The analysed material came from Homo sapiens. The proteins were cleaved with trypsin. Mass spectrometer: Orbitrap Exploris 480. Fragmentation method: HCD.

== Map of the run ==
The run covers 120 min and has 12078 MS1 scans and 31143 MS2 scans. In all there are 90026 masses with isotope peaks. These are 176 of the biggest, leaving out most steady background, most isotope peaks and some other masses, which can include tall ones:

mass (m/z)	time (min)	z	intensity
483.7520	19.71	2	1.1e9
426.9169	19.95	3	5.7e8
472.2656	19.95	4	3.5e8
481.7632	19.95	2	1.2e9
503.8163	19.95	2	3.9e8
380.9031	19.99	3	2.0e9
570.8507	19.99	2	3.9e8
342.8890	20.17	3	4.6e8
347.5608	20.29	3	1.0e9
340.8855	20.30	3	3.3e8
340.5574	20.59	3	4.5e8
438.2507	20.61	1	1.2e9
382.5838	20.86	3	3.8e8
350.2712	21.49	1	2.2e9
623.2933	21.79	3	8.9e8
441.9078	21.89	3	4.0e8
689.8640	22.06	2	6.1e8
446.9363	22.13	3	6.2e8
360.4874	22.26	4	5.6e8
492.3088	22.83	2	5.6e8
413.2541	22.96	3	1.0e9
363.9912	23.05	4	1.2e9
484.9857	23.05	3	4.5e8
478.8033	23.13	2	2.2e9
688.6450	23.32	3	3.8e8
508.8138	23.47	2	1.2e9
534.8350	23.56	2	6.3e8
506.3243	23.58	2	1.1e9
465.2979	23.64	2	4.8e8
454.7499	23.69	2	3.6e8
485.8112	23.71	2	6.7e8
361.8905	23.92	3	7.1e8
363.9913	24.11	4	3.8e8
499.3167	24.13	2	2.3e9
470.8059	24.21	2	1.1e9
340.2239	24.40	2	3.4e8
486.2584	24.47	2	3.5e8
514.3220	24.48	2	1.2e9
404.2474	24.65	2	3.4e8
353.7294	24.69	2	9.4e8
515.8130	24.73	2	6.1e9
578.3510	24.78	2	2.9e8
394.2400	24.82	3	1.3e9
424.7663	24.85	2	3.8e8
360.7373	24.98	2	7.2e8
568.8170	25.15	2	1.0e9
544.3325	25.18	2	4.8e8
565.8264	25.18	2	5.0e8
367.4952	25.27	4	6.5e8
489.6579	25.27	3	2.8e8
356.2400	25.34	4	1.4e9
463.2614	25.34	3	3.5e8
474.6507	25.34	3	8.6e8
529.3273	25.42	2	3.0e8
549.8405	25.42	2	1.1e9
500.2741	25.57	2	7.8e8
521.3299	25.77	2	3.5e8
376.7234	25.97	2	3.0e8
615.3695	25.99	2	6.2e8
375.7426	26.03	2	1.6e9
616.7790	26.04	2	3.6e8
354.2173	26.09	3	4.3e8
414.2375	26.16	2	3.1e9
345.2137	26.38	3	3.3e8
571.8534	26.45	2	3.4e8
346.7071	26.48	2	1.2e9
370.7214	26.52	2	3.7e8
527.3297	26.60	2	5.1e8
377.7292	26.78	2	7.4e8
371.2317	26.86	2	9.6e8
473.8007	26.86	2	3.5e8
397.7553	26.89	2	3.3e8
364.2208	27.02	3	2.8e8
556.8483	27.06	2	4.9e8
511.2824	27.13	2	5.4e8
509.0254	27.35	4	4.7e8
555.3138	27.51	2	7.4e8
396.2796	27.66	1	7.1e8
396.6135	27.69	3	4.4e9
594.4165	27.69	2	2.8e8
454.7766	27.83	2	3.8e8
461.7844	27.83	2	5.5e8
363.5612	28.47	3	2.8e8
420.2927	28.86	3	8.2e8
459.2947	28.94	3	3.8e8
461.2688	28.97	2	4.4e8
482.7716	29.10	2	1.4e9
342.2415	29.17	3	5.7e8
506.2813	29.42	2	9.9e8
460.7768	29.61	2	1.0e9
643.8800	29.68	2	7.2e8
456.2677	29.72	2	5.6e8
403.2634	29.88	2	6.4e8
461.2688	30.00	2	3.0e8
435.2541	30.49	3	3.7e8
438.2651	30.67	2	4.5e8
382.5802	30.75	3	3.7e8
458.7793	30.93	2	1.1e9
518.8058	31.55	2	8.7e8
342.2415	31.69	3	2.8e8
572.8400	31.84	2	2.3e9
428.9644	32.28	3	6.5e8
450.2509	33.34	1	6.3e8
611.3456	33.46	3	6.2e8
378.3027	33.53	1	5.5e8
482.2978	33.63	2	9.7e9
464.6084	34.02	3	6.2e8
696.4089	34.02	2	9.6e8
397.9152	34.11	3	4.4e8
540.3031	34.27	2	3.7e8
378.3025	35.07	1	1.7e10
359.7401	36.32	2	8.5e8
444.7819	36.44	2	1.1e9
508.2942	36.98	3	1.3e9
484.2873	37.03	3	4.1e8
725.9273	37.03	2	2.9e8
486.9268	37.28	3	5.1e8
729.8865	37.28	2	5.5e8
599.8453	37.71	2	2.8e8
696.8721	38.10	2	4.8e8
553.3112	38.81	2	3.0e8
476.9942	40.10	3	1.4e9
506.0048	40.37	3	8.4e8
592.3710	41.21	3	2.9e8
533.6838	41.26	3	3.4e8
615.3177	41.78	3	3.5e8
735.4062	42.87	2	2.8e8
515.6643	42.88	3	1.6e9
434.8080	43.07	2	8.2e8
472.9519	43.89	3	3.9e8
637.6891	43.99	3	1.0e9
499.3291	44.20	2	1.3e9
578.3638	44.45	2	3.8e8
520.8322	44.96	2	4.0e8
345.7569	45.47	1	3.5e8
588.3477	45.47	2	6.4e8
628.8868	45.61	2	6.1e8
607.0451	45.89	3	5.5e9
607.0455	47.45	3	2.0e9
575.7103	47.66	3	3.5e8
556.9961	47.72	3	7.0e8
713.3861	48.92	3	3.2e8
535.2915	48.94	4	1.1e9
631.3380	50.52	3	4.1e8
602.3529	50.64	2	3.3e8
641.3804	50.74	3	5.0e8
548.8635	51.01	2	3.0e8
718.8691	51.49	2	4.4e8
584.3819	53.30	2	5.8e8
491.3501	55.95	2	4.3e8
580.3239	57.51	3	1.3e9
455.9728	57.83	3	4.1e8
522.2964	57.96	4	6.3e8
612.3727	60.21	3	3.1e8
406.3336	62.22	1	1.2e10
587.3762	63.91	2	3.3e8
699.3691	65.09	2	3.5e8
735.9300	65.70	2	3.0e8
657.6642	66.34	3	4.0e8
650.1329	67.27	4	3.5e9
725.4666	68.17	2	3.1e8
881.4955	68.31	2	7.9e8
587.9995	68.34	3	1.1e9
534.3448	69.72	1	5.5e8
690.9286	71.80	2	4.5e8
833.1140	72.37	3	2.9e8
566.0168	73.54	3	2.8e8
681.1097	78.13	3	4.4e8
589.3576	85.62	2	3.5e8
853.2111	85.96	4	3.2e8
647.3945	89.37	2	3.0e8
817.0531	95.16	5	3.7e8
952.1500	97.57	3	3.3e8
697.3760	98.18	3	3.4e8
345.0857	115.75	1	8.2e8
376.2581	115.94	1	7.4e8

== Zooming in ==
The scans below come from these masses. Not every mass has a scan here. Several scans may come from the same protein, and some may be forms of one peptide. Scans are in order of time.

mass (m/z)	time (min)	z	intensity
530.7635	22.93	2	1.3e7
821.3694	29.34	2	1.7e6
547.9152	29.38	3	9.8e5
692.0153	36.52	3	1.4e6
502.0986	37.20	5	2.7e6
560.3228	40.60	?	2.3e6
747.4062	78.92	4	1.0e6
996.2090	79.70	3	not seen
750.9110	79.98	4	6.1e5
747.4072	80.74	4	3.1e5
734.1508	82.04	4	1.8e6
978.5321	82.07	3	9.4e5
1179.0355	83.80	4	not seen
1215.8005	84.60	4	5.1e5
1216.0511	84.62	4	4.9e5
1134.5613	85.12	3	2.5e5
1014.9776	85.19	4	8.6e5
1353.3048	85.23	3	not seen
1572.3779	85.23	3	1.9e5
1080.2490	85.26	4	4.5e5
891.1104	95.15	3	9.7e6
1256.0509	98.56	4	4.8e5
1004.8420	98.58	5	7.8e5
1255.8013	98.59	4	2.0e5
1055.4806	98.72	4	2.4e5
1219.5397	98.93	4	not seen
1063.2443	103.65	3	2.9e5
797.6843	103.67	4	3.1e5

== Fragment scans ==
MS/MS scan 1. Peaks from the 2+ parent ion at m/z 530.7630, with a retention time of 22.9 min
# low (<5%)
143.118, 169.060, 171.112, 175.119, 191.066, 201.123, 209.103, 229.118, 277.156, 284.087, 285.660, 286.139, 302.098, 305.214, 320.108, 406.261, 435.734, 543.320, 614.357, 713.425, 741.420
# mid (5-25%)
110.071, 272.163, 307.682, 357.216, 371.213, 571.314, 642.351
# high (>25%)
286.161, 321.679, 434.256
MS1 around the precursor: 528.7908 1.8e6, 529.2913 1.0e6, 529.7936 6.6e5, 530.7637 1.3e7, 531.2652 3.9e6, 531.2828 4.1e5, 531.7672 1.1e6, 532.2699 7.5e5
Best match: (+304.21)-EHAVEGD 0.98
From: Alpha-2-HS-glycoprotein (AHSG, P02765)
Fragment annotation: 110.071 [immonium H], 191.066 [y2], 286.139 [int(VEG)], 302.098 [y3-H2O], 305.214 [cleaved tag], 320.108 [y3], 371.213 [b4²⁺], 406.261 [a1], 434.256 [b1], 435.734 [b5²⁺], 543.320 [a2], 571.314 [b2], 614.357 [a3], 642.351 [b3], 713.425 [a4], 741.420 [b4]

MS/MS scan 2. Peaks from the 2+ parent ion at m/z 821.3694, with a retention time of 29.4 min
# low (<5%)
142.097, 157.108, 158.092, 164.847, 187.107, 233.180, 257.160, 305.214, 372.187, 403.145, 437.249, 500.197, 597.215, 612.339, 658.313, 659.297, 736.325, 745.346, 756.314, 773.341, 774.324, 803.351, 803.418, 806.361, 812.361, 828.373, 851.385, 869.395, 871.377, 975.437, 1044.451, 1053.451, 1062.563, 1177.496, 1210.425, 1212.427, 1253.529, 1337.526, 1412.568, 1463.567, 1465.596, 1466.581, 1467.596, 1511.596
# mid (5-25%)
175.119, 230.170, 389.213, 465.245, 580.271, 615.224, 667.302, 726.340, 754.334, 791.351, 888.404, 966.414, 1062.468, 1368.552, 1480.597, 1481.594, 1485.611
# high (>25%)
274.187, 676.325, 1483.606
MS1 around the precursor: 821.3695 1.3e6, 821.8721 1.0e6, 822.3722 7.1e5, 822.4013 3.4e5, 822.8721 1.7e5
Best match: (+304.21)-C(+57.02)DSSPDSAEDVR 0.99
From: Alpha-2-HS-glycoprotein (AHSG, P02765)
Fragment annotation: 157.108 [y1-H2O], 158.092 [y1-NH3], 175.119 [y1], 257.160 [y2-NH3], 274.187 [y2], 305.214 [cleaved tag], 372.187 [y3-NH3], 389.213 [y3], 403.145 [int(DSAE)], 437.249 [a1], 465.245 [b1], 500.197 [int(PDSAE)], 580.271 [b2], 615.224 [int(PDSAED)], 658.313 [y6-H2O], 659.297 [y6-NH3], 667.302 [b3], 676.325 [y6], 726.340 [a4], 736.325 [b4-H2O], 754.334 [b4], 773.341 [y7-H2O], 774.324 [y7-NH3], 791.351 [y7], 812.361 [precursor-H2O²⁺], 851.385 [b5], 871.377 [y8-NH3], 888.404 [y8], 966.414 [b6], 975.437 [y9], 1044.451 [y10-H2O], 1053.451 [b7], 1062.468 [y10], 1177.496 [y11], 1253.529 [b9], 1368.552 [b10]

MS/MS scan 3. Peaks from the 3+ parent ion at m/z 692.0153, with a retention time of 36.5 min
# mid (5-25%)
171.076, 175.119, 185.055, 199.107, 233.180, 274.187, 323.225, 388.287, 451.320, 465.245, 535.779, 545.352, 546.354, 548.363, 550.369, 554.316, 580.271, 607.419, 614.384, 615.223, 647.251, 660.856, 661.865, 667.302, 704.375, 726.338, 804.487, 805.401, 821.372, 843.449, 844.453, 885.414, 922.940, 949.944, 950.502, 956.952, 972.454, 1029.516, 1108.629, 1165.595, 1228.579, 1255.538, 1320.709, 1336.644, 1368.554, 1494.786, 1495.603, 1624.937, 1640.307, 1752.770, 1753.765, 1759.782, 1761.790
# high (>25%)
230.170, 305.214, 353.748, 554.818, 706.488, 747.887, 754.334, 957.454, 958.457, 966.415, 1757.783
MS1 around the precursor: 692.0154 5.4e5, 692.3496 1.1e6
Compared with scan 2, this peptide measures about 432.30 Da heavier. Recurring here: that scan's b1, b2, b3, b4, b6 and b10. Shifted by that mass: that scan's y1 to 607.419 (y2 here), y2 to 706.488 (y3 here), y6 to 1108.629 (y7 here), y8 to 1320.709 (y9 here).
Best match: (+304.21)-C(+57.02)DSSPDSAEDVRK(+304.21) 0.99
From: Alpha-2-HS-glycoprotein (AHSG, P02765)
Fragment annotation: 305.214 [cleaved tag], 353.748 [y3²⁺], 451.320 [y1], 465.245 [b1], 554.818 [y7²⁺], 580.271 [b2], 607.419 [y2], 615.223 [int(PDSAED)], 660.856 [y9²⁺], 667.302 [b3], 704.375 [y10²⁺], 706.488 [y3], 726.338 [a4], 747.887 [y11²⁺], 754.334 [b4], 804.487 [y4-NH3], 805.401 [y12²⁺], 966.415 [b6], 1108.629 [y7], 1320.709 [y9], 1368.554 [b10]

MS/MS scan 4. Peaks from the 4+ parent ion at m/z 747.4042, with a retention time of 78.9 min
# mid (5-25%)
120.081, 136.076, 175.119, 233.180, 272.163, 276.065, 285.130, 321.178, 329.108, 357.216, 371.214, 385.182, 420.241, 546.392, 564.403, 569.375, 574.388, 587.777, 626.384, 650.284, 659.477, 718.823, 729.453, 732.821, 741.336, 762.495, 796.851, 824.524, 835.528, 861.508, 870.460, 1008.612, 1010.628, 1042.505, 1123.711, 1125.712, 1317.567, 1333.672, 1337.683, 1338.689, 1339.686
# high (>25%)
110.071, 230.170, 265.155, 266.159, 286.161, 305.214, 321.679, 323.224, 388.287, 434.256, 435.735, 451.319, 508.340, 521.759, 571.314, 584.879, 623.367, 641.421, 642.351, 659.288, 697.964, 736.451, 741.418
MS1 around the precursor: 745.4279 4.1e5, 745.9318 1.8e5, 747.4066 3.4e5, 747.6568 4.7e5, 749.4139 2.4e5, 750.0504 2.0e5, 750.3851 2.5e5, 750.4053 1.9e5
Relative to scan 1, the neutral mass is about 1926.08 Da heavier. Shared peaks include that scan's b1, b2, b3, b4, b4²⁺ and b5²⁺.
Best match: (+304.21)-EHAVEGDC(+57.02)DFQLLK(+304.21)LDGK(+304.21) 0.99
From: Alpha-2-HS-glycoprotein (AHSG, P02765)
Fragment annotation: 110.071 [immonium H], 120.081 [immonium F], 276.065 [int(DC(+57.02))], 286.161 [b2²⁺], 305.214 [cleaved tag], 321.679 [b3²⁺], 371.214 [b4²⁺], 434.256 [b1], 435.735 [b5²⁺], 451.319 [y1], 508.340 [y2], 521.759 [b7²⁺], 546.392 [int(LK(+304.21))], 571.314 [b2], 584.879 [y5²⁺], 623.367 [y3], 641.421 [y6²⁺], 642.351 [b3], 650.284 [b9-H2O²⁺], 659.288 [b9²⁺], 659.477 [int(LLK(+304.21))], 697.964 [y7²⁺], 732.821 [b10²⁺], 736.451 [y4], 741.418 [b4], 796.851 [b11²⁺], 835.528 [y9²⁺], 870.460 [b5], 1042.505 [b7], 1317.567 [b9]

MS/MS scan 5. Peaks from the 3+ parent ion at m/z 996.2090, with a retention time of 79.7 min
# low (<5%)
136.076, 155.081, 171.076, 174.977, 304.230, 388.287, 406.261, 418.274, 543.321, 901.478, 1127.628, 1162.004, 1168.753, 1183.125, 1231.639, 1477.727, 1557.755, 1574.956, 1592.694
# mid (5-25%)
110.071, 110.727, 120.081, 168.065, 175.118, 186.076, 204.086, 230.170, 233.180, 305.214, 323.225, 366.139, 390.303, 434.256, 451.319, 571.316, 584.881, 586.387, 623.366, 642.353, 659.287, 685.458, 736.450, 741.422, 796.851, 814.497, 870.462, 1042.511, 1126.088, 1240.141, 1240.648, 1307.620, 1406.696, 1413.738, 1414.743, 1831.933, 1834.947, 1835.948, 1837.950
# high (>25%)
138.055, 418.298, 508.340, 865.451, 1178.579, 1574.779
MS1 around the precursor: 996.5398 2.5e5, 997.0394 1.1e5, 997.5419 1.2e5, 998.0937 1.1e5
The same neutral mass as scan 4, in a different charge state. The peaks in common include scan 4's b7, b9²⁺, b11²⁺, y1, y2, y3, y4 and y5²⁺.
Best match: (+304.21)-EHAVEGDC(+57.02)DFQLLK(+304.21)LDGK(+304.21) 0.99
From: Alpha-2-HS-glycoprotein (AHSG, P02765)
Fragment annotation: 110.071 [immonium H], 120.081 [immonium F], 305.214 [cleaved tag], 406.261 [a1], 434.256 [b1], 451.319 [y1], 508.340 [y2], 543.321 [a2], 571.316 [b2], 584.881 [y5²⁺], 623.366 [y3], 642.353 [b3], 659.287 [b9²⁺], 736.450 [y4], 741.422 [b4], 796.851 [b11²⁺], 870.462 [b5], 1042.511 [b7], 1126.088 [b14²⁺], 1168.753 [y5], 1231.639 [b16-NH3²⁺], 1240.141 [b16²⁺], 1240.648 [b16²⁺ 13C], 1592.694 [b11]

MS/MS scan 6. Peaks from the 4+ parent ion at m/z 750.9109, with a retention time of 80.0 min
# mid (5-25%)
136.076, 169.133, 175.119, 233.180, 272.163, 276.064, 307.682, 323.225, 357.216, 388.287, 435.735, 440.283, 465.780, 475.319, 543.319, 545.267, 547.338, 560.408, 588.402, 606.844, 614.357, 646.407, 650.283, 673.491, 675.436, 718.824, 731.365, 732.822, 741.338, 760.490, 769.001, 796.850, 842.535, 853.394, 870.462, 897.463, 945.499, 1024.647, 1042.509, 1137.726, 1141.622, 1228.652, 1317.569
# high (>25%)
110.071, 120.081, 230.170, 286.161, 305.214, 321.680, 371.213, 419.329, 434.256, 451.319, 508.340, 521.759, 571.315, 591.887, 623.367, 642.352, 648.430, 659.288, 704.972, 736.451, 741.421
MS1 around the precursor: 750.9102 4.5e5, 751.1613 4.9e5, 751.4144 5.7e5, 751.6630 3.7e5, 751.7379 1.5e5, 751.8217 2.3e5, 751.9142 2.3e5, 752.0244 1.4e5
Best match: no peptide assigned

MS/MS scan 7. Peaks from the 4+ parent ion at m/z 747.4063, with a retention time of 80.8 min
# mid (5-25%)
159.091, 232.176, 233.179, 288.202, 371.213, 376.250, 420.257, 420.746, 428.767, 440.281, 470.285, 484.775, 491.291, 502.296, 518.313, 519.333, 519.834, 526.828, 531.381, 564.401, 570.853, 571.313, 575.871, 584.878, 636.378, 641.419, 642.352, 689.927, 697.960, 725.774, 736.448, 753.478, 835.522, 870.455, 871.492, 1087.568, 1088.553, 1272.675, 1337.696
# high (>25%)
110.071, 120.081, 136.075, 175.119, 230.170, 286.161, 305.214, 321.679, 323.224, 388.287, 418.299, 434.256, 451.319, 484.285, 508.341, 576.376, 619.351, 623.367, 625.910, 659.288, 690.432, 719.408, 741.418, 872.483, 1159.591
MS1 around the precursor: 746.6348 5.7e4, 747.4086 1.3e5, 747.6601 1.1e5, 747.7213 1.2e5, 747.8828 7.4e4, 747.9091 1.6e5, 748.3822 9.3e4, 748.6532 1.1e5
Same precursor as scan 4, but 2 min later. Recurring here: that scan's y1, y2, y3, y4, y5²⁺, y6²⁺, y7²⁺ and y9²⁺.
Best match: (+304.21)-EHAVEGDC(+57.02)DFQLLK(+304.21)LDGK(+304.21) 0.99
From: Alpha-2-HS-glycoprotein (AHSG, P02765)
Fragment annotation: 110.071 [immonium H], 120.081 [immonium F], 286.161 [b2²⁺], 305.214 [cleaved tag], 321.679 [b3²⁺], 371.213 [b4²⁺], 434.256 [b1], 451.319 [y1], 508.341 [y2], 571.313 [b2], 575.871 [y5-H2O²⁺], 584.878 [y5²⁺], 623.367 [y3], 641.419 [y6²⁺], 642.352 [b3], 659.288 [b9²⁺], 697.960 [y7²⁺], 736.448 [y4], 741.418 [b4], 753.478 [y8-NH3²⁺], 835.522 [y9²⁺], 870.455 [b5]

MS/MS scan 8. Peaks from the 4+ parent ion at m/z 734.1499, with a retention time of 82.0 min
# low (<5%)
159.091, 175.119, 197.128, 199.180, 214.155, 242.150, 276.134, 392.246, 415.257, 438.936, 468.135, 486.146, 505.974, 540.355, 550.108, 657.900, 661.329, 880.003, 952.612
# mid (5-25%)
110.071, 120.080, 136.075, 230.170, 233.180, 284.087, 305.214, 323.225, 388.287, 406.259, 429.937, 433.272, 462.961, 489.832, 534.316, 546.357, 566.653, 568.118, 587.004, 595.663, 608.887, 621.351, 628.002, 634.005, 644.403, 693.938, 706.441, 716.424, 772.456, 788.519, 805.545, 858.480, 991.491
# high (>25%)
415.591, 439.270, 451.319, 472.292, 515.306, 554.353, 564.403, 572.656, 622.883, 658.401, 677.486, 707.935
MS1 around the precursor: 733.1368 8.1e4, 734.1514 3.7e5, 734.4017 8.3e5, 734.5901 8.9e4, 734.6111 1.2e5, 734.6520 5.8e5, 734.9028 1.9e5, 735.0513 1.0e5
Best match: (+304.21)-QLK(+304.21)EHAVEGDC(+47.98)DFQLLK(+304.21) 0.85
From: Alpha-2-HS-glycoprotein (AHSG, P02765)
Fragment annotation: 110.071 [immonium H], 120.080 [immonium F], 214.155 [int(QL-CO)], 242.150 [int(QL)], 276.134 [int(FQ)], 305.214 [cleaved tag], 415.591 [b5³⁺], 433.272 [b1], 439.270 [b6³⁺], 451.319 [y1], 472.292 [b7³⁺], 489.832 [b3²⁺], 515.306 [b8³⁺], 546.357 [b2], 554.353 [b4²⁺], 564.403 [y2], 572.656 [b10³⁺], 622.883 [b5²⁺], 658.401 [b6²⁺], 661.329 [b12³⁺], 677.486 [y3], 707.935 [b7²⁺], 772.456 [b8²⁺], 788.519 [y4-NH3], 805.545 [y4], 858.480 [b10²⁺], 952.612 [y5], 991.491 [b12²⁺]

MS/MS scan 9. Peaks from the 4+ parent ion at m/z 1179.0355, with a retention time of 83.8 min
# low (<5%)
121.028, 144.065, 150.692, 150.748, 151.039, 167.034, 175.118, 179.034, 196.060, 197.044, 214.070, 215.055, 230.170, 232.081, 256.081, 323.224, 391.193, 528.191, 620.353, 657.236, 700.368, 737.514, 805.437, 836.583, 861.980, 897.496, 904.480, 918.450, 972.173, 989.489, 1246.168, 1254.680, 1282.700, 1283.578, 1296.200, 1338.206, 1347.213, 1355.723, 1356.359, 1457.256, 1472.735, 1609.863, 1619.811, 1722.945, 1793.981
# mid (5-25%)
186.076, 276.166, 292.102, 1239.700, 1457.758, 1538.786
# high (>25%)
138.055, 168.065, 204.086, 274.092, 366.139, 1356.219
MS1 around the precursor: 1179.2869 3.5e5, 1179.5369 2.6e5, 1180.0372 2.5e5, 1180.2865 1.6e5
Best match: (+304.21)-K(+304.21)VC(+57.02)QDC(+57.02)PLLAPLN(+2204.77)DTR 0.90
From: Alpha-2-HS-glycoprotein (AHSG, P02765)
Fragment annotation: 138.055 [HexNAc fragment oxonium], 144.065 [HexNAc fragment oxonium], 168.065 [HexNAc-2H2O oxonium], 175.118 [y1], 186.076 [HexNAc-H2O oxonium], 204.086 [HexNAc oxonium], 274.092 [NeuAc-H2O oxonium], 276.166 [y2], 292.102 [NeuAc oxonium], 366.139 [HexHexNAc oxonium], 391.193 [y3], 528.191 [Hex2HexNAc oxonium], 620.353 [b5²⁺], 657.236 [HexHexNAcNeuAc oxonium], 700.368 [b6²⁺], 737.514 [b1], 805.437 [b8²⁺], 836.583 [b2], 861.980 [b9²⁺], 897.496 [b10²⁺], 904.480 [Y1³⁺], 972.173 [Y2³⁺], 1239.700 [b5], 1254.680 [Y0²⁺], 1356.219 [Y1²⁺], 1457.758 [Y2²⁺], 1538.786 [Y3²⁺], 1609.863 [b8], 1619.811 [Y4²⁺], 1722.945 [b9], 1793.981 [b10]

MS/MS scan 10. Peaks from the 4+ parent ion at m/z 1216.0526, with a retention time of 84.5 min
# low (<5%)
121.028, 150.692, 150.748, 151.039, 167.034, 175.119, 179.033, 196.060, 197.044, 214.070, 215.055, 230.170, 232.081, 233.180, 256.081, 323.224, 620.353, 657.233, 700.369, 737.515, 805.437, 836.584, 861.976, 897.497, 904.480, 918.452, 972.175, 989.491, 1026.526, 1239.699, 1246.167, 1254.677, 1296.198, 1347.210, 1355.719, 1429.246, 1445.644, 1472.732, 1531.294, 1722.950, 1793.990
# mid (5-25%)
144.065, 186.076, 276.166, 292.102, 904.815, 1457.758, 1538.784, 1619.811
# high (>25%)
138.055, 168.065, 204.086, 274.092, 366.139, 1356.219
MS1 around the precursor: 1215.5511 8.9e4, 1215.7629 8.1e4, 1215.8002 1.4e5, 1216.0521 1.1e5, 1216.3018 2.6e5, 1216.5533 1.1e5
Best match: (+304.21)-K(+304.21)VC(+57.02)QDC(+57.02)PLLAPLN(+2350.83)DTR with an M+2 precursor 0.90
From: Alpha-2-HS-glycoprotein (AHSG, P02765)
Fragment annotation: 138.055 [HexNAc fragment oxonium], 144.065 [HexNAc fragment oxonium], 168.065 [HexNAc-2H2O oxonium], 175.119 [y1], 186.076 [HexNAc-H2O oxonium], 204.086 [HexNAc oxonium], 274.092 [NeuAc-H2O oxonium], 276.166 [y2], 292.102 [NeuAc oxonium], 366.139 [HexHexNAc oxonium], 620.353 [b5²⁺], 657.233 [HexHexNAcNeuAc oxonium], 700.369 [b6²⁺], 737.515 [b1], 805.437 [b8²⁺], 836.584 [b2], 861.976 [b9²⁺], 897.497 [b10²⁺], 904.480 [Y1³⁺], 904.815 [Y1³⁺ 13C], 972.175 [Y2³⁺], 1239.699 [b5], 1254.677 [Y0²⁺], 1356.219 [Y1²⁺], 1429.246 [Y1+Fuc²⁺], 1457.758 [Y2²⁺], 1538.784 [Y3²⁺], 1619.811 [Y4²⁺], 1722.950 [b9], 1793.990 [b10]

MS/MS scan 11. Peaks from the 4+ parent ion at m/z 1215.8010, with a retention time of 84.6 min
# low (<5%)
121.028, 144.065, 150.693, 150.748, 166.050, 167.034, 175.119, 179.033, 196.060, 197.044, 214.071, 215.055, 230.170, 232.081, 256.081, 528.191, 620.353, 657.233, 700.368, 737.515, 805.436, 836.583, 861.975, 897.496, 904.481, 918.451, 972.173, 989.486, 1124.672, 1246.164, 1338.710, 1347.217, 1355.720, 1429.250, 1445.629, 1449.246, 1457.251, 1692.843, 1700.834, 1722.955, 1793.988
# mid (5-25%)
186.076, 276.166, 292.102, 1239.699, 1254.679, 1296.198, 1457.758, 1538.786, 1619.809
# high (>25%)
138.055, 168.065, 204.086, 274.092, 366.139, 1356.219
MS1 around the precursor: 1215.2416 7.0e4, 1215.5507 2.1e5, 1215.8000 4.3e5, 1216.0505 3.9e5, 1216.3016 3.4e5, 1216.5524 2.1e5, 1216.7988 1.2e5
Best match: (+304.21)-K(+304.21)VC(+57.02)QDC(+57.02)PLLAPLN(+2350.83)DTR with an M+1 precursor 0.90
From: Alpha-2-HS-glycoprotein (AHSG, P02765)
Fragment annotation: 138.055 [HexNAc fragment oxonium], 144.065 [HexNAc fragment oxonium], 168.065 [HexNAc-2H2O oxonium], 175.119 [y1], 186.076 [HexNAc-H2O oxonium], 204.086 [HexNAc oxonium], 274.092 [NeuAc-H2O oxonium], 276.166 [y2], 292.102 [NeuAc oxonium], 366.139 [HexHexNAc oxonium], 528.191 [Hex2HexNAc oxonium], 620.353 [b5²⁺], 657.233 [HexHexNAcNeuAc oxonium], 700.368 [b6²⁺], 737.515 [b1], 805.436 [b8²⁺], 836.583 [b2], 861.975 [b9²⁺], 897.496 [b10²⁺], 904.481 [Y1³⁺], 972.173 [Y2³⁺], 1124.672 [b4], 1239.699 [b5], 1254.679 [Y0²⁺], 1356.219 [Y1²⁺], 1429.250 [Y1+Fuc²⁺], 1457.758 [Y2²⁺], 1538.786 [Y3²⁺], 1619.809 [Y4²⁺], 1700.834 [Y5²⁺], 1722.955 [b9], 1793.988 [b10]

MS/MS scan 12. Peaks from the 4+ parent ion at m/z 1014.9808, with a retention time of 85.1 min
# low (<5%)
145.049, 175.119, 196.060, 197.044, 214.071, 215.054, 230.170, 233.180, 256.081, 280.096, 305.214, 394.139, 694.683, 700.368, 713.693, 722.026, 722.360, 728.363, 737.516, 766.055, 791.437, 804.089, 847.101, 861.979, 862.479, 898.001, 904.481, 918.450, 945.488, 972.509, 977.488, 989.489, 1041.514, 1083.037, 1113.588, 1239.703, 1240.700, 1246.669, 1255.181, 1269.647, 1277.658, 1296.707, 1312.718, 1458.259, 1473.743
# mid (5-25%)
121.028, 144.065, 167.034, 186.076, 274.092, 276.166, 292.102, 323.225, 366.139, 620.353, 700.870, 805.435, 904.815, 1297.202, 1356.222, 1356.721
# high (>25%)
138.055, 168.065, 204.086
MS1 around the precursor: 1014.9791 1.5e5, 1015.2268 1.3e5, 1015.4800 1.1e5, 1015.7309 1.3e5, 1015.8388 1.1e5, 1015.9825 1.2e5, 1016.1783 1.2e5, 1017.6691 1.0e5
Best match: unidentified

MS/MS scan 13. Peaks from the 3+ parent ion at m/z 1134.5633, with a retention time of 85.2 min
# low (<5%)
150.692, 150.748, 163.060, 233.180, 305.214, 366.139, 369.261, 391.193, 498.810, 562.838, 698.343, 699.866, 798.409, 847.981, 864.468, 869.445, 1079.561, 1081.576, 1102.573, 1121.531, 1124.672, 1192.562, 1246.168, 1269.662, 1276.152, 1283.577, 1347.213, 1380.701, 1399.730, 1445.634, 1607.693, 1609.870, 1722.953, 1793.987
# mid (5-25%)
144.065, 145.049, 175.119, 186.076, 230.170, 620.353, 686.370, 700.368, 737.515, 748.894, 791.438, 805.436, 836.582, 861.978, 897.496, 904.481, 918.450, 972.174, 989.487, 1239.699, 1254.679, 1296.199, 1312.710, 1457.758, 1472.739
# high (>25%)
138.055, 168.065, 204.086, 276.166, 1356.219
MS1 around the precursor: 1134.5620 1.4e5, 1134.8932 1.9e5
Best match: (+304.21)-K(+304.21)VC(+57.02)QDC(+57.02)PLLAPLN(+892.32)DTR with an M+1 precursor 0.90
From: Alpha-2-HS-glycoprotein (AHSG, P02765)
Fragment annotation: 138.055 [HexNAc fragment oxonium], 144.065 [HexNAc fragment oxonium], 168.065 [HexNAc-2H2O oxonium], 175.119 [y1], 186.076 [HexNAc-H2O oxonium], 204.086 [HexNAc oxonium], 276.166 [y2], 305.214 [cleaved tag], 366.139 [HexHexNAc oxonium], 369.261 [b1²⁺], 391.193 [y3], 498.810 [b3²⁺], 562.838 [b4²⁺], 620.353 [b5²⁺], 698.343 [y6-NH3], 700.368 [b6²⁺], 737.515 [b1], 748.894 [b7²⁺], 805.436 [b8²⁺], 836.582 [b2], 861.978 [b9²⁺], 897.496 [b10²⁺], 904.481 [Y1³⁺], 972.174 [Y2³⁺], 1124.672 [b4], 1239.699 [b5], 1254.679 [Y0²⁺], 1269.662 [y11], 1356.219 [Y1²⁺], 1399.730 [b6], 1457.758 [Y2²⁺], 1609.870 [b8], 1722.953 [b9], 1793.987 [b10]

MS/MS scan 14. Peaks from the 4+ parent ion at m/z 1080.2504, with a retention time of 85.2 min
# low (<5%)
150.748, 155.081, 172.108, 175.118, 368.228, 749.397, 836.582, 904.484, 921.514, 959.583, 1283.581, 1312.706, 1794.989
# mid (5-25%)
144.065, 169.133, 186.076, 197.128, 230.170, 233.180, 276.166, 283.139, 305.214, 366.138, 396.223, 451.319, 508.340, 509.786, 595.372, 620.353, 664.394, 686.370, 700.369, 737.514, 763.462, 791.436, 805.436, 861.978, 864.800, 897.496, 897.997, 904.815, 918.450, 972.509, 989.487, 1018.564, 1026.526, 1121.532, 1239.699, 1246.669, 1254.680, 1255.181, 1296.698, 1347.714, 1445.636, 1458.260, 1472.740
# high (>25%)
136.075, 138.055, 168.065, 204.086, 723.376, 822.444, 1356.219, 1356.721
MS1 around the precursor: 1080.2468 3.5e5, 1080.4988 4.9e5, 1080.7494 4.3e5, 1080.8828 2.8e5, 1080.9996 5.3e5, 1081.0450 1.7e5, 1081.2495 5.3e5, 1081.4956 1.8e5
Best match: (+304.21)-K(+304.21)VC(+57.02)QDC(+57.02)PLLAPLNDTR plus an N-glycan near 1810 Da; its composition is open 0.90
From: Alpha-2-HS-glycoprotein (AHSG, P02765)
Fragment annotation: 138.055 [HexNAc fragment oxonium], 144.065 [HexNAc fragment oxonium], 168.065 [HexNAc-2H2O oxonium], 175.118 [y1], 186.076 [HexNAc-H2O oxonium], 204.086 [HexNAc oxonium], 276.166 [y2], 305.214 [cleaved tag], 366.138 [HexHexNAc oxonium], 396.223 [int(APLN)], 620.353 [b5²⁺], 700.369 [b6²⁺], 737.514 [b1], 805.436 [b8²⁺], 836.582 [b2], 861.978 [b9²⁺], 897.496 [b10²⁺], 897.997 [b10²⁺ 13C], 904.484 [Y1³⁺], 1239.699 [b5], 1254.680 [Y0²⁺], 1255.181 [Y0²⁺ 13C], 1356.219 [Y1²⁺]

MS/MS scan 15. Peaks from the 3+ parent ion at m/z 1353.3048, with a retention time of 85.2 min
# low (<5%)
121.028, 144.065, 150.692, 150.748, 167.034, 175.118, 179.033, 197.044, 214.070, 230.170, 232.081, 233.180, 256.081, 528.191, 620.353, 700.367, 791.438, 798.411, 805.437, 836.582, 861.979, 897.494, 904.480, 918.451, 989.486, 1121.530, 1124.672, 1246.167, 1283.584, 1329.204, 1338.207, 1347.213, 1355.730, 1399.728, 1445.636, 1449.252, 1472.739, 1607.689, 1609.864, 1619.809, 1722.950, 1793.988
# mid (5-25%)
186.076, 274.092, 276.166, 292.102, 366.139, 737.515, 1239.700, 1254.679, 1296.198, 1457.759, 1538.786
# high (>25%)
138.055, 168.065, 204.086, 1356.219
Best match: (+304.21)-K(+304.21)VC(+57.02)QDC(+57.02)PLLAPLN(+1548.54)DTR with an M+1 precursor 0.90
From: Alpha-2-HS-glycoprotein (AHSG, P02765)
Fragment annotation: 138.055 [HexNAc fragment oxonium], 144.065 [HexNAc fragment oxonium], 168.065 [HexNAc-2H2O oxonium], 175.118 [y1], 186.076 [HexNAc-H2O oxonium], 204.086 [HexNAc oxonium], 274.092 [NeuAc-H2O oxonium], 276.166 [y2], 292.102 [NeuAc oxonium], 366.139 [HexHexNAc oxonium], 528.191 [Hex2HexNAc oxonium], 620.353 [b5²⁺], 700.367 [b6²⁺], 737.515 [b1], 805.437 [b8²⁺], 836.582 [b2], 861.979 [b9²⁺], 897.494 [b10²⁺], 904.480 [Y1³⁺], 1124.672 [b4], 1239.700 [b5], 1254.679 [Y0²⁺], 1356.219 [Y1²⁺], 1399.728 [b6], 1457.759 [Y2²⁺], 1538.786 [Y3²⁺], 1609.864 [b8], 1619.809 [Y4²⁺], 1722.950 [b9], 1793.988 [b10]

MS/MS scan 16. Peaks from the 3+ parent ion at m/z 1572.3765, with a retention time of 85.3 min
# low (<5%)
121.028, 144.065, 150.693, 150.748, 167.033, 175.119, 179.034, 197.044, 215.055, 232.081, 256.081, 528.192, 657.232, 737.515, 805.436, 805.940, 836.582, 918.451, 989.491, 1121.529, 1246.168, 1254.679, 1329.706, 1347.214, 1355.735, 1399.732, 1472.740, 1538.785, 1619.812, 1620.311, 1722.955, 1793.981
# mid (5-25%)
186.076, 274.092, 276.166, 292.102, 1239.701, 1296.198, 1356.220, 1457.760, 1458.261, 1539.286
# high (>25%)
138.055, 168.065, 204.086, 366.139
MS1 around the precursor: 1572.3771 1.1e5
Best match: (+304.21)-K(+304.21)VC(+57.02)QDC(+57.02)PLLAPLN(+2204.77)DTR with an M+2 precursor 0.90
From: Alpha-2-HS-glycoprotein (AHSG, P02765)
Fragment annotation: 138.055 [HexNAc fragment oxonium], 144.065 [HexNAc fragment oxonium], 168.065 [HexNAc-2H2O oxonium], 175.119 [y1], 186.076 [HexNAc-H2O oxonium], 204.086 [HexNAc oxonium], 274.092 [NeuAc-H2O oxonium], 276.166 [y2], 292.102 [NeuAc oxonium], 366.139 [HexHexNAc oxonium], 528.192 [Hex2HexNAc oxonium], 657.232 [HexHexNAcNeuAc oxonium], 737.515 [b1], 805.436 [b8²⁺], 805.940 [b8²⁺ 13C], 836.582 [b2], 1239.701 [b5], 1254.679 [Y0²⁺], 1356.220 [Y1²⁺], 1399.732 [b6], 1457.760 [Y2²⁺], 1458.261 [Y2²⁺ 13C], 1538.785 [Y3²⁺], 1539.286 [Y3²⁺ 13C], 1619.812 [Y4²⁺], 1620.311 [Y4²⁺ 13C], 1722.955 [b9], 1793.981 [b10]

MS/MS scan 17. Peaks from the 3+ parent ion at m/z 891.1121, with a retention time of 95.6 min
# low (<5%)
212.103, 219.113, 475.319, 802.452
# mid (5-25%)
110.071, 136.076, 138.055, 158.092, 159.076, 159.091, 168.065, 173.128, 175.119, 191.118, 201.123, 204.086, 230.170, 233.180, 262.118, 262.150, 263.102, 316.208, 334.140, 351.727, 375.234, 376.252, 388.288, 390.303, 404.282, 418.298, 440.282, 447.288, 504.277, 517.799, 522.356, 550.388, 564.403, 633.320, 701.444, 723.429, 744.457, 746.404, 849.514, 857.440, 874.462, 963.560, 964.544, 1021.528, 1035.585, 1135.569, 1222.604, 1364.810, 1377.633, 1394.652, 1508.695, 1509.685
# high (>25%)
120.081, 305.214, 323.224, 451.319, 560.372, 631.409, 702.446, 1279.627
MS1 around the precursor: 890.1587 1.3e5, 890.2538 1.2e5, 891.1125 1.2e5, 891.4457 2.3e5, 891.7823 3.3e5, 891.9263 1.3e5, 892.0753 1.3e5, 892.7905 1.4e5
Best match: (+304.21)-AALAAFN(+0.98)AQNN(+0.98)GSNFQLEEISR 0.60 / (+304.21)-AALAAFNAQN(+0.98)N(+0.98)GSNFQLEEISR 0.30 / (+304.21)-AALAAFNAQ(+0.98)NN(+0.98)GSNFQLEEISR 0.05
From: Alpha-2-HS-glycoprotein (AHSG, P02765)
Fragment annotation (top candidate): 120.081 [immonium F], 158.092 [y1-NH3], 173.128 [int(IS-CO)], 175.119 [y1], 191.118 [int(AF-CO)], 201.123 [int(IS)], 219.113 [int(AF)], 262.118 [int(NF)], 262.150 [y2], 263.102 [int(FN(+0.98))], 305.214 [cleaved tag], 334.140 [int(AFN(+0.98))], 375.234 [y3], 376.252 [b1], 447.288 [b2], 504.277 [y4], 560.372 [b3], 631.409 [b4], 633.320 [y5], 702.446 [b5], 746.404 [y6], 849.514 [b6], 857.440 [y7-NH3], 874.462 [y7], 964.544 [b7], 1021.528 [y8], 1035.585 [b8], 1135.569 [y9], 1222.604 [y10], 1279.627 [y11], 1377.633 [y12-NH3], 1394.652 [y12], 1508.695 [y13]

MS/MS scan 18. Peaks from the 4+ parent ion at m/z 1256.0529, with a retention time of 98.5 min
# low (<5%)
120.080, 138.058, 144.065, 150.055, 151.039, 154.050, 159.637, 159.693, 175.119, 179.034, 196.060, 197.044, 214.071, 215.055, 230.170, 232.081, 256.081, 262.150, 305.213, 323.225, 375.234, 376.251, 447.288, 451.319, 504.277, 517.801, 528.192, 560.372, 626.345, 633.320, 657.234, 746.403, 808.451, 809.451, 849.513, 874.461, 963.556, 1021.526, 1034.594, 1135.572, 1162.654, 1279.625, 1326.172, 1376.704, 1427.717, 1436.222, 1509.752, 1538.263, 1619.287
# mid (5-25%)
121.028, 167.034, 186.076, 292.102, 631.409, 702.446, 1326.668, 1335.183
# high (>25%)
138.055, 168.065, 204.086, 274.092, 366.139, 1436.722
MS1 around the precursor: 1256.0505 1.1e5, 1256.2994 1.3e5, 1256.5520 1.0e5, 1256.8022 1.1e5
Best match: (+304.21)-AALAAFNAQNN(+2350.83)GSNFQLEEISR with an M+1 precursor 0.90
From: Alpha-2-HS-glycoprotein (AHSG, P02765)
Fragment annotation: 120.080 [immonium F], 138.055 [HexNAc fragment oxonium], 144.065 [HexNAc fragment oxonium], 168.065 [HexNAc-2H2O oxonium], 175.119 [y1], 186.076 [HexNAc-H2O oxonium], 204.086 [HexNAc oxonium], 262.150 [y2], 274.092 [NeuAc-H2O oxonium], 292.102 [NeuAc oxonium], 305.213 [cleaved tag], 366.139 [HexHexNAc oxonium], 375.234 [y3], 376.251 [b1], 447.288 [b2], 504.277 [y4], 528.192 [Hex2HexNAc oxonium], 560.372 [b3], 631.409 [b4], 633.320 [y5], 657.234 [HexHexNAcNeuAc oxonium], 702.446 [b5], 746.403 [y6], 849.513 [b6], 874.461 [y7], 963.556 [b7], 1021.526 [y8], 1034.594 [b8], 1135.572 [y9], 1162.654 [b9], 1279.625 [y11], 1335.183 [Y0²⁺], 1436.722 [Y1²⁺], 1509.752 [Y1+Fuc²⁺], 1538.263 [Y2²⁺], 1619.287 [Y3²⁺]

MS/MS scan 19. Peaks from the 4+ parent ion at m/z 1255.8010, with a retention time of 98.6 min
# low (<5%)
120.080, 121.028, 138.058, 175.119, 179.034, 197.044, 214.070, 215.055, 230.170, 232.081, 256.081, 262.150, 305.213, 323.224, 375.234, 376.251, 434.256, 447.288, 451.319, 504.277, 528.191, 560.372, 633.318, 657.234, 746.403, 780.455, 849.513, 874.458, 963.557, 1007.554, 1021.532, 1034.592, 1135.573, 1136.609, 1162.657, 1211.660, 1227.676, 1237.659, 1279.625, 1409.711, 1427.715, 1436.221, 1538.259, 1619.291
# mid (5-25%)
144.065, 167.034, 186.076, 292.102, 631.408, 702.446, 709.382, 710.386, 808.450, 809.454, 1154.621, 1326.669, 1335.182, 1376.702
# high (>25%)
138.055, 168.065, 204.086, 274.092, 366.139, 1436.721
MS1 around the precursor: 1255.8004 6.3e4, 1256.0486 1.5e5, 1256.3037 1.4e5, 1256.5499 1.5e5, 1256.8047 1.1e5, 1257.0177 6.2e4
Best match: (+304.21)-AALAAFNAQNNGSNFQLEEISR with an N-glycan of about 2351 Da, composition not settled 0.90
From: Alpha-2-HS-glycoprotein (AHSG, P02765)
Fragment annotation: 120.080 [immonium F], 138.055 [HexNAc fragment oxonium], 144.065 [HexNAc fragment oxonium], 168.065 [HexNAc-2H2O oxonium], 175.119 [y1], 186.076 [HexNAc-H2O oxonium], 204.086 [HexNAc oxonium], 262.150 [y2], 305.213 [cleaved tag], 366.139 [HexHexNAc oxonium], 375.234 [y3], 376.251 [b1], 447.288 [b2], 504.277 [y4], 528.191 [Hex2HexNAc oxonium], 560.372 [b3], 631.408 [b4], 633.318 [y5], 702.446 [b5], 746.403 [y6], 849.513 [b6], 874.458 [y7], 963.557 [b7], 1021.532 [y8], 1034.592 [b8], 1135.573 [y9], 1162.657 [b9], 1279.625 [y11], 1335.182 [Y0²⁺], 1436.721 [Y1²⁺], 1538.259 [Y2²⁺], 1619.291 [Y3²⁺]

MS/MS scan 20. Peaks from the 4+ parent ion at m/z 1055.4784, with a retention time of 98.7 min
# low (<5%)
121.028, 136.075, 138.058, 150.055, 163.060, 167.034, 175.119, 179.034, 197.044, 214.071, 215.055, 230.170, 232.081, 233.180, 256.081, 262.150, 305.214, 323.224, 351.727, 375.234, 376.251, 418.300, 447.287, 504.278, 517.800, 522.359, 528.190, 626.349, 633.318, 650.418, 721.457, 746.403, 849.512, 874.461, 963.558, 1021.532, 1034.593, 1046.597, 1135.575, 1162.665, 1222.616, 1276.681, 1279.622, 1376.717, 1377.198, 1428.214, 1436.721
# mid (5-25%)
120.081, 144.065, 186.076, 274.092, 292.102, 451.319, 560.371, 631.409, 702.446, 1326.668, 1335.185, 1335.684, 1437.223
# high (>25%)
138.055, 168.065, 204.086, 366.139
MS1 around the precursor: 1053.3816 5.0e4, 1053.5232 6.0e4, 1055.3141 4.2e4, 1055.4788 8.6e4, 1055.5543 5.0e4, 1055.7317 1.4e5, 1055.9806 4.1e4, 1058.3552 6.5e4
Best match: (+304.21)-AALAAFNAQNN(+1548.54)GSNFQLEEISR with an M+1 precursor 0.90
From: Alpha-2-HS-glycoprotein (AHSG, P02765)
Fragment annotation: 120.081 [immonium F], 138.055 [HexNAc fragment oxonium], 144.065 [HexNAc fragment oxonium], 168.065 [HexNAc-2H2O oxonium], 175.119 [y1], 186.076 [HexNAc-H2O oxonium], 204.086 [HexNAc oxonium], 262.150 [y2], 274.092 [NeuAc-H2O oxonium], 292.102 [NeuAc oxonium], 305.214 [cleaved tag], 366.139 [HexHexNAc oxonium], 375.234 [y3], 376.251 [b1], 447.287 [b2], 504.278 [y4], 528.190 [Hex2HexNAc oxonium], 560.371 [b3], 631.409 [b4], 633.318 [y5], 702.446 [b5], 746.403 [y6], 849.512 [b6], 874.461 [y7], 963.558 [b7], 1021.532 [y8], 1034.593 [b8], 1135.575 [y9], 1222.616 [y10], 1276.681 [b10], 1279.622 [y11], 1335.185 [Y0²⁺], 1335.684 [Y0²⁺ 13C], 1436.721 [Y1²⁺], 1437.223 [Y1²⁺ 13C]

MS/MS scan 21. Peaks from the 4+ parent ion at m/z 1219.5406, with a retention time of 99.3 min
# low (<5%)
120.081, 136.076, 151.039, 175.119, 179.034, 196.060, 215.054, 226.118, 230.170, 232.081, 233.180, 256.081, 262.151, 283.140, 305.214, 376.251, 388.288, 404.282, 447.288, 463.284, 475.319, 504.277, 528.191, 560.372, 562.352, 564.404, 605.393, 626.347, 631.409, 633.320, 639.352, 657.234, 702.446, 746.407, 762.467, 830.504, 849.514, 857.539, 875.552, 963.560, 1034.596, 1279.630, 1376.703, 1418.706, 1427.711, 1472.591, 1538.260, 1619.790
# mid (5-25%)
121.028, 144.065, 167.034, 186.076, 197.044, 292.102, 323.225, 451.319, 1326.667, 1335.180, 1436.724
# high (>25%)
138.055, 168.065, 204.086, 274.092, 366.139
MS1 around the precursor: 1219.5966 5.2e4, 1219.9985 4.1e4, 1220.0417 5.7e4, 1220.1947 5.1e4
Best match: (+304.21)-AALAAFNAQNN(+2204.77)GSNFQLEEISR with an M+1 precursor 0.90
From: Alpha-2-HS-glycoprotein (AHSG, P02765)
Fragment annotation: 120.081 [immonium F], 138.055 [HexNAc fragment oxonium], 144.065 [HexNAc fragment oxonium], 168.065 [HexNAc-2H2O oxonium], 175.119 [y1], 186.076 [HexNAc-H2O oxonium], 204.086 [HexNAc oxonium], 262.151 [y2], 274.092 [NeuAc-H2O oxonium], 292.102 [NeuAc oxonium], 305.214 [cleaved tag], 366.139 [HexHexNAc oxonium], 376.251 [b1], 447.288 [b2], 504.277 [y4], 528.191 [Hex2HexNAc oxonium], 560.372 [b3], 631.409 [b4], 633.320 [y5], 657.234 [HexHexNAcNeuAc oxonium], 702.446 [b5], 746.407 [y6], 849.514 [b6], 963.560 [b7], 1034.596 [b8], 1279.630 [y11], 1335.180 [Y0²⁺], 1436.724 [Y1²⁺], 1538.260 [Y2²⁺]

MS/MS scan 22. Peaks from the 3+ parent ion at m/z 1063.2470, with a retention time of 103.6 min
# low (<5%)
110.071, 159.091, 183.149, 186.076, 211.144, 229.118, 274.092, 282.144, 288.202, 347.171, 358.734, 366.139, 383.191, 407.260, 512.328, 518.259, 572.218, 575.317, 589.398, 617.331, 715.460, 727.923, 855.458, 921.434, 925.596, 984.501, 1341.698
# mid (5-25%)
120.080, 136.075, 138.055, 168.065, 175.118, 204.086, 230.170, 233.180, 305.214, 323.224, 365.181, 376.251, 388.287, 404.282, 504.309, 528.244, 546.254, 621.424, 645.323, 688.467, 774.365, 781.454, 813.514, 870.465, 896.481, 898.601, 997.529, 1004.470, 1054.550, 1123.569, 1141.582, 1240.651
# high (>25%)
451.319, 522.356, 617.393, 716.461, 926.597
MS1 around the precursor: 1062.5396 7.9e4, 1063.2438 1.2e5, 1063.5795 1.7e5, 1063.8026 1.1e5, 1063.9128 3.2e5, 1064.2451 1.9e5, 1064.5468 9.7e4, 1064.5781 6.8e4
Best match: (+304.21)-AQLVPLPPSTYVEFTVSGTDC(+57.02)VAK(+304.21) 0.99
From: Alpha-2-HS-glycoprotein (AHSG, P02765)
Fragment annotation: 120.080 [immonium F], 136.075 [immonium Y], 183.149 [int(PL-CO)], 211.144 [int(PL)], 229.118 [int(VE)], 282.144 [int(PPS)], 305.214 [cleaved tag], 376.251 [b1], 383.191 [int(PPST)], 451.319 [y1], 504.309 [b2], 522.356 [y2], 546.254 [int(PPSTY)], 589.398 [a3], 617.393 [b3], 621.424 [y3], 645.323 [int(PPSTYV)], 688.467 [a4], 716.461 [b4], 781.454 [y4], 813.514 [b5], 896.481 [y5], 898.601 [a6], 926.597 [b6], 997.529 [y6], 1054.550 [y7], 1123.569 [y8-H2O], 1141.582 [y8], 1240.651 [y9], 1341.698 [y10]

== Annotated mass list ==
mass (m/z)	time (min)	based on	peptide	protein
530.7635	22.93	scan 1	(+304.21)-EHAVEGD	AHSG
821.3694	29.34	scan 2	(+304.21)-C(+57.02)DSSPDSAEDVR	AHSG
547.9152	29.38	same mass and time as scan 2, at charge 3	(+304.21)-C(+57.02)DSSPDSAEDVR	AHSG
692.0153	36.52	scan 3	(+304.21)-C(+57.02)DSSPDSAEDVRK(+304.21)	AHSG
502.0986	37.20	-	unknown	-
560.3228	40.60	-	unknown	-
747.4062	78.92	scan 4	(+304.21)-EHAVEGDC(+57.02)DFQLLK(+304.21)LDGK(+304.21)	AHSG
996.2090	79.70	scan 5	(+304.21)-EHAVEGDC(+57.02)DFQLLK(+304.21)LDGK(+304.21)	AHSG
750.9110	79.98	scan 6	unknown	-
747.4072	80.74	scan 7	(+304.21)-EHAVEGDC(+57.02)DFQLLK(+304.21)LDGK(+304.21)	AHSG
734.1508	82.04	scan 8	(+304.21)-QLK(+304.21)EHAVEGDC(+47.98)DFQLLK(+304.21)	AHSG
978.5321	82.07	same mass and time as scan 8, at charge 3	(+304.21)-QLK(+304.21)EHAVEGDC(+47.98)DFQLLK(+304.21)	AHSG
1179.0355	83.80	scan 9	(+304.21)-K(+304.21)VC(+57.02)QDC(+57.02)PLLAPLN(+2204.77)DTR	AHSG
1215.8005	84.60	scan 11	(+304.21)-K(+304.21)VC(+57.02)QDC(+57.02)PLLAPLN(+2350.83)DTR with an M+1 precursor	AHSG
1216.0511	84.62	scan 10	(+304.21)-K(+304.21)VC(+57.02)QDC(+57.02)PLLAPLN(+2350.83)DTR with an M+2 precursor	AHSG
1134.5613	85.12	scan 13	(+304.21)-K(+304.21)VC(+57.02)QDC(+57.02)PLLAPLN(+892.32)DTR with an M+1 precursor	AHSG
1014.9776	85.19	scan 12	unknown	-
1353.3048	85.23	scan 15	(+304.21)-K(+304.21)VC(+57.02)QDC(+57.02)PLLAPLN(+1548.54)DTR with an M+1 precursor	AHSG
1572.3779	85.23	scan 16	(+304.21)-K(+304.21)VC(+57.02)QDC(+57.02)PLLAPLN(+2204.77)DTR with an M+2 precursor	AHSG
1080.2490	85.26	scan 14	(+304.21)-K(+304.21)VC(+57.02)QDC(+57.02)PLLAPLNDTR plus an N-glycan near 1810 Da; its composition is open	AHSG
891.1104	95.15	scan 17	(+304.21)-AALAAFN(+0.98)AQNN(+0.98)GSNFQLEEISR (site uncertain)	AHSG
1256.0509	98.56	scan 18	(+304.21)-AALAAFNAQNN(+2350.83)GSNFQLEEISR with an M+1 precursor	AHSG
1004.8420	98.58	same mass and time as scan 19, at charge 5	(+304.21)-AALAAFNAQNNGSNFQLEEISR, glycosylated (about 2351 Da of glycan, composition uncertain)	AHSG
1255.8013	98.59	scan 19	(+304.21)-AALAAFNAQNNGSNFQLEEISR carrying about 2351 Da of N-glycan of unsettled composition	AHSG
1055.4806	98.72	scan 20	(+304.21)-AALAAFNAQNN(+1548.54)GSNFQLEEISR with an M+1 precursor	AHSG
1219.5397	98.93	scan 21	(+304.21)-AALAAFNAQNN(+2204.77)GSNFQLEEISR with an M+1 precursor	AHSG
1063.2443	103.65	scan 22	(+304.21)-AQLVPLPPSTYVEFTVSGTDC(+57.02)VAK(+304.21)	AHSG
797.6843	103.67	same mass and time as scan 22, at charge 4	(+304.21)-AQLVPLPPSTYVEFTVSGTDC(+57.02)VAK(+304.21)	AHSG

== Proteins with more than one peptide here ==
- Scans 1, 2, 3, 4, 5, 7, 8, 9, 10, 11, 13, 14, 15, 16, 17, 18, 19, 20, 21 and 22: 8 peptides of Alpha-2-HS-glycoprotein (AHSG, P02765). These scans cover residues 104-124, 132-159 and 166-211 of its 367 residues.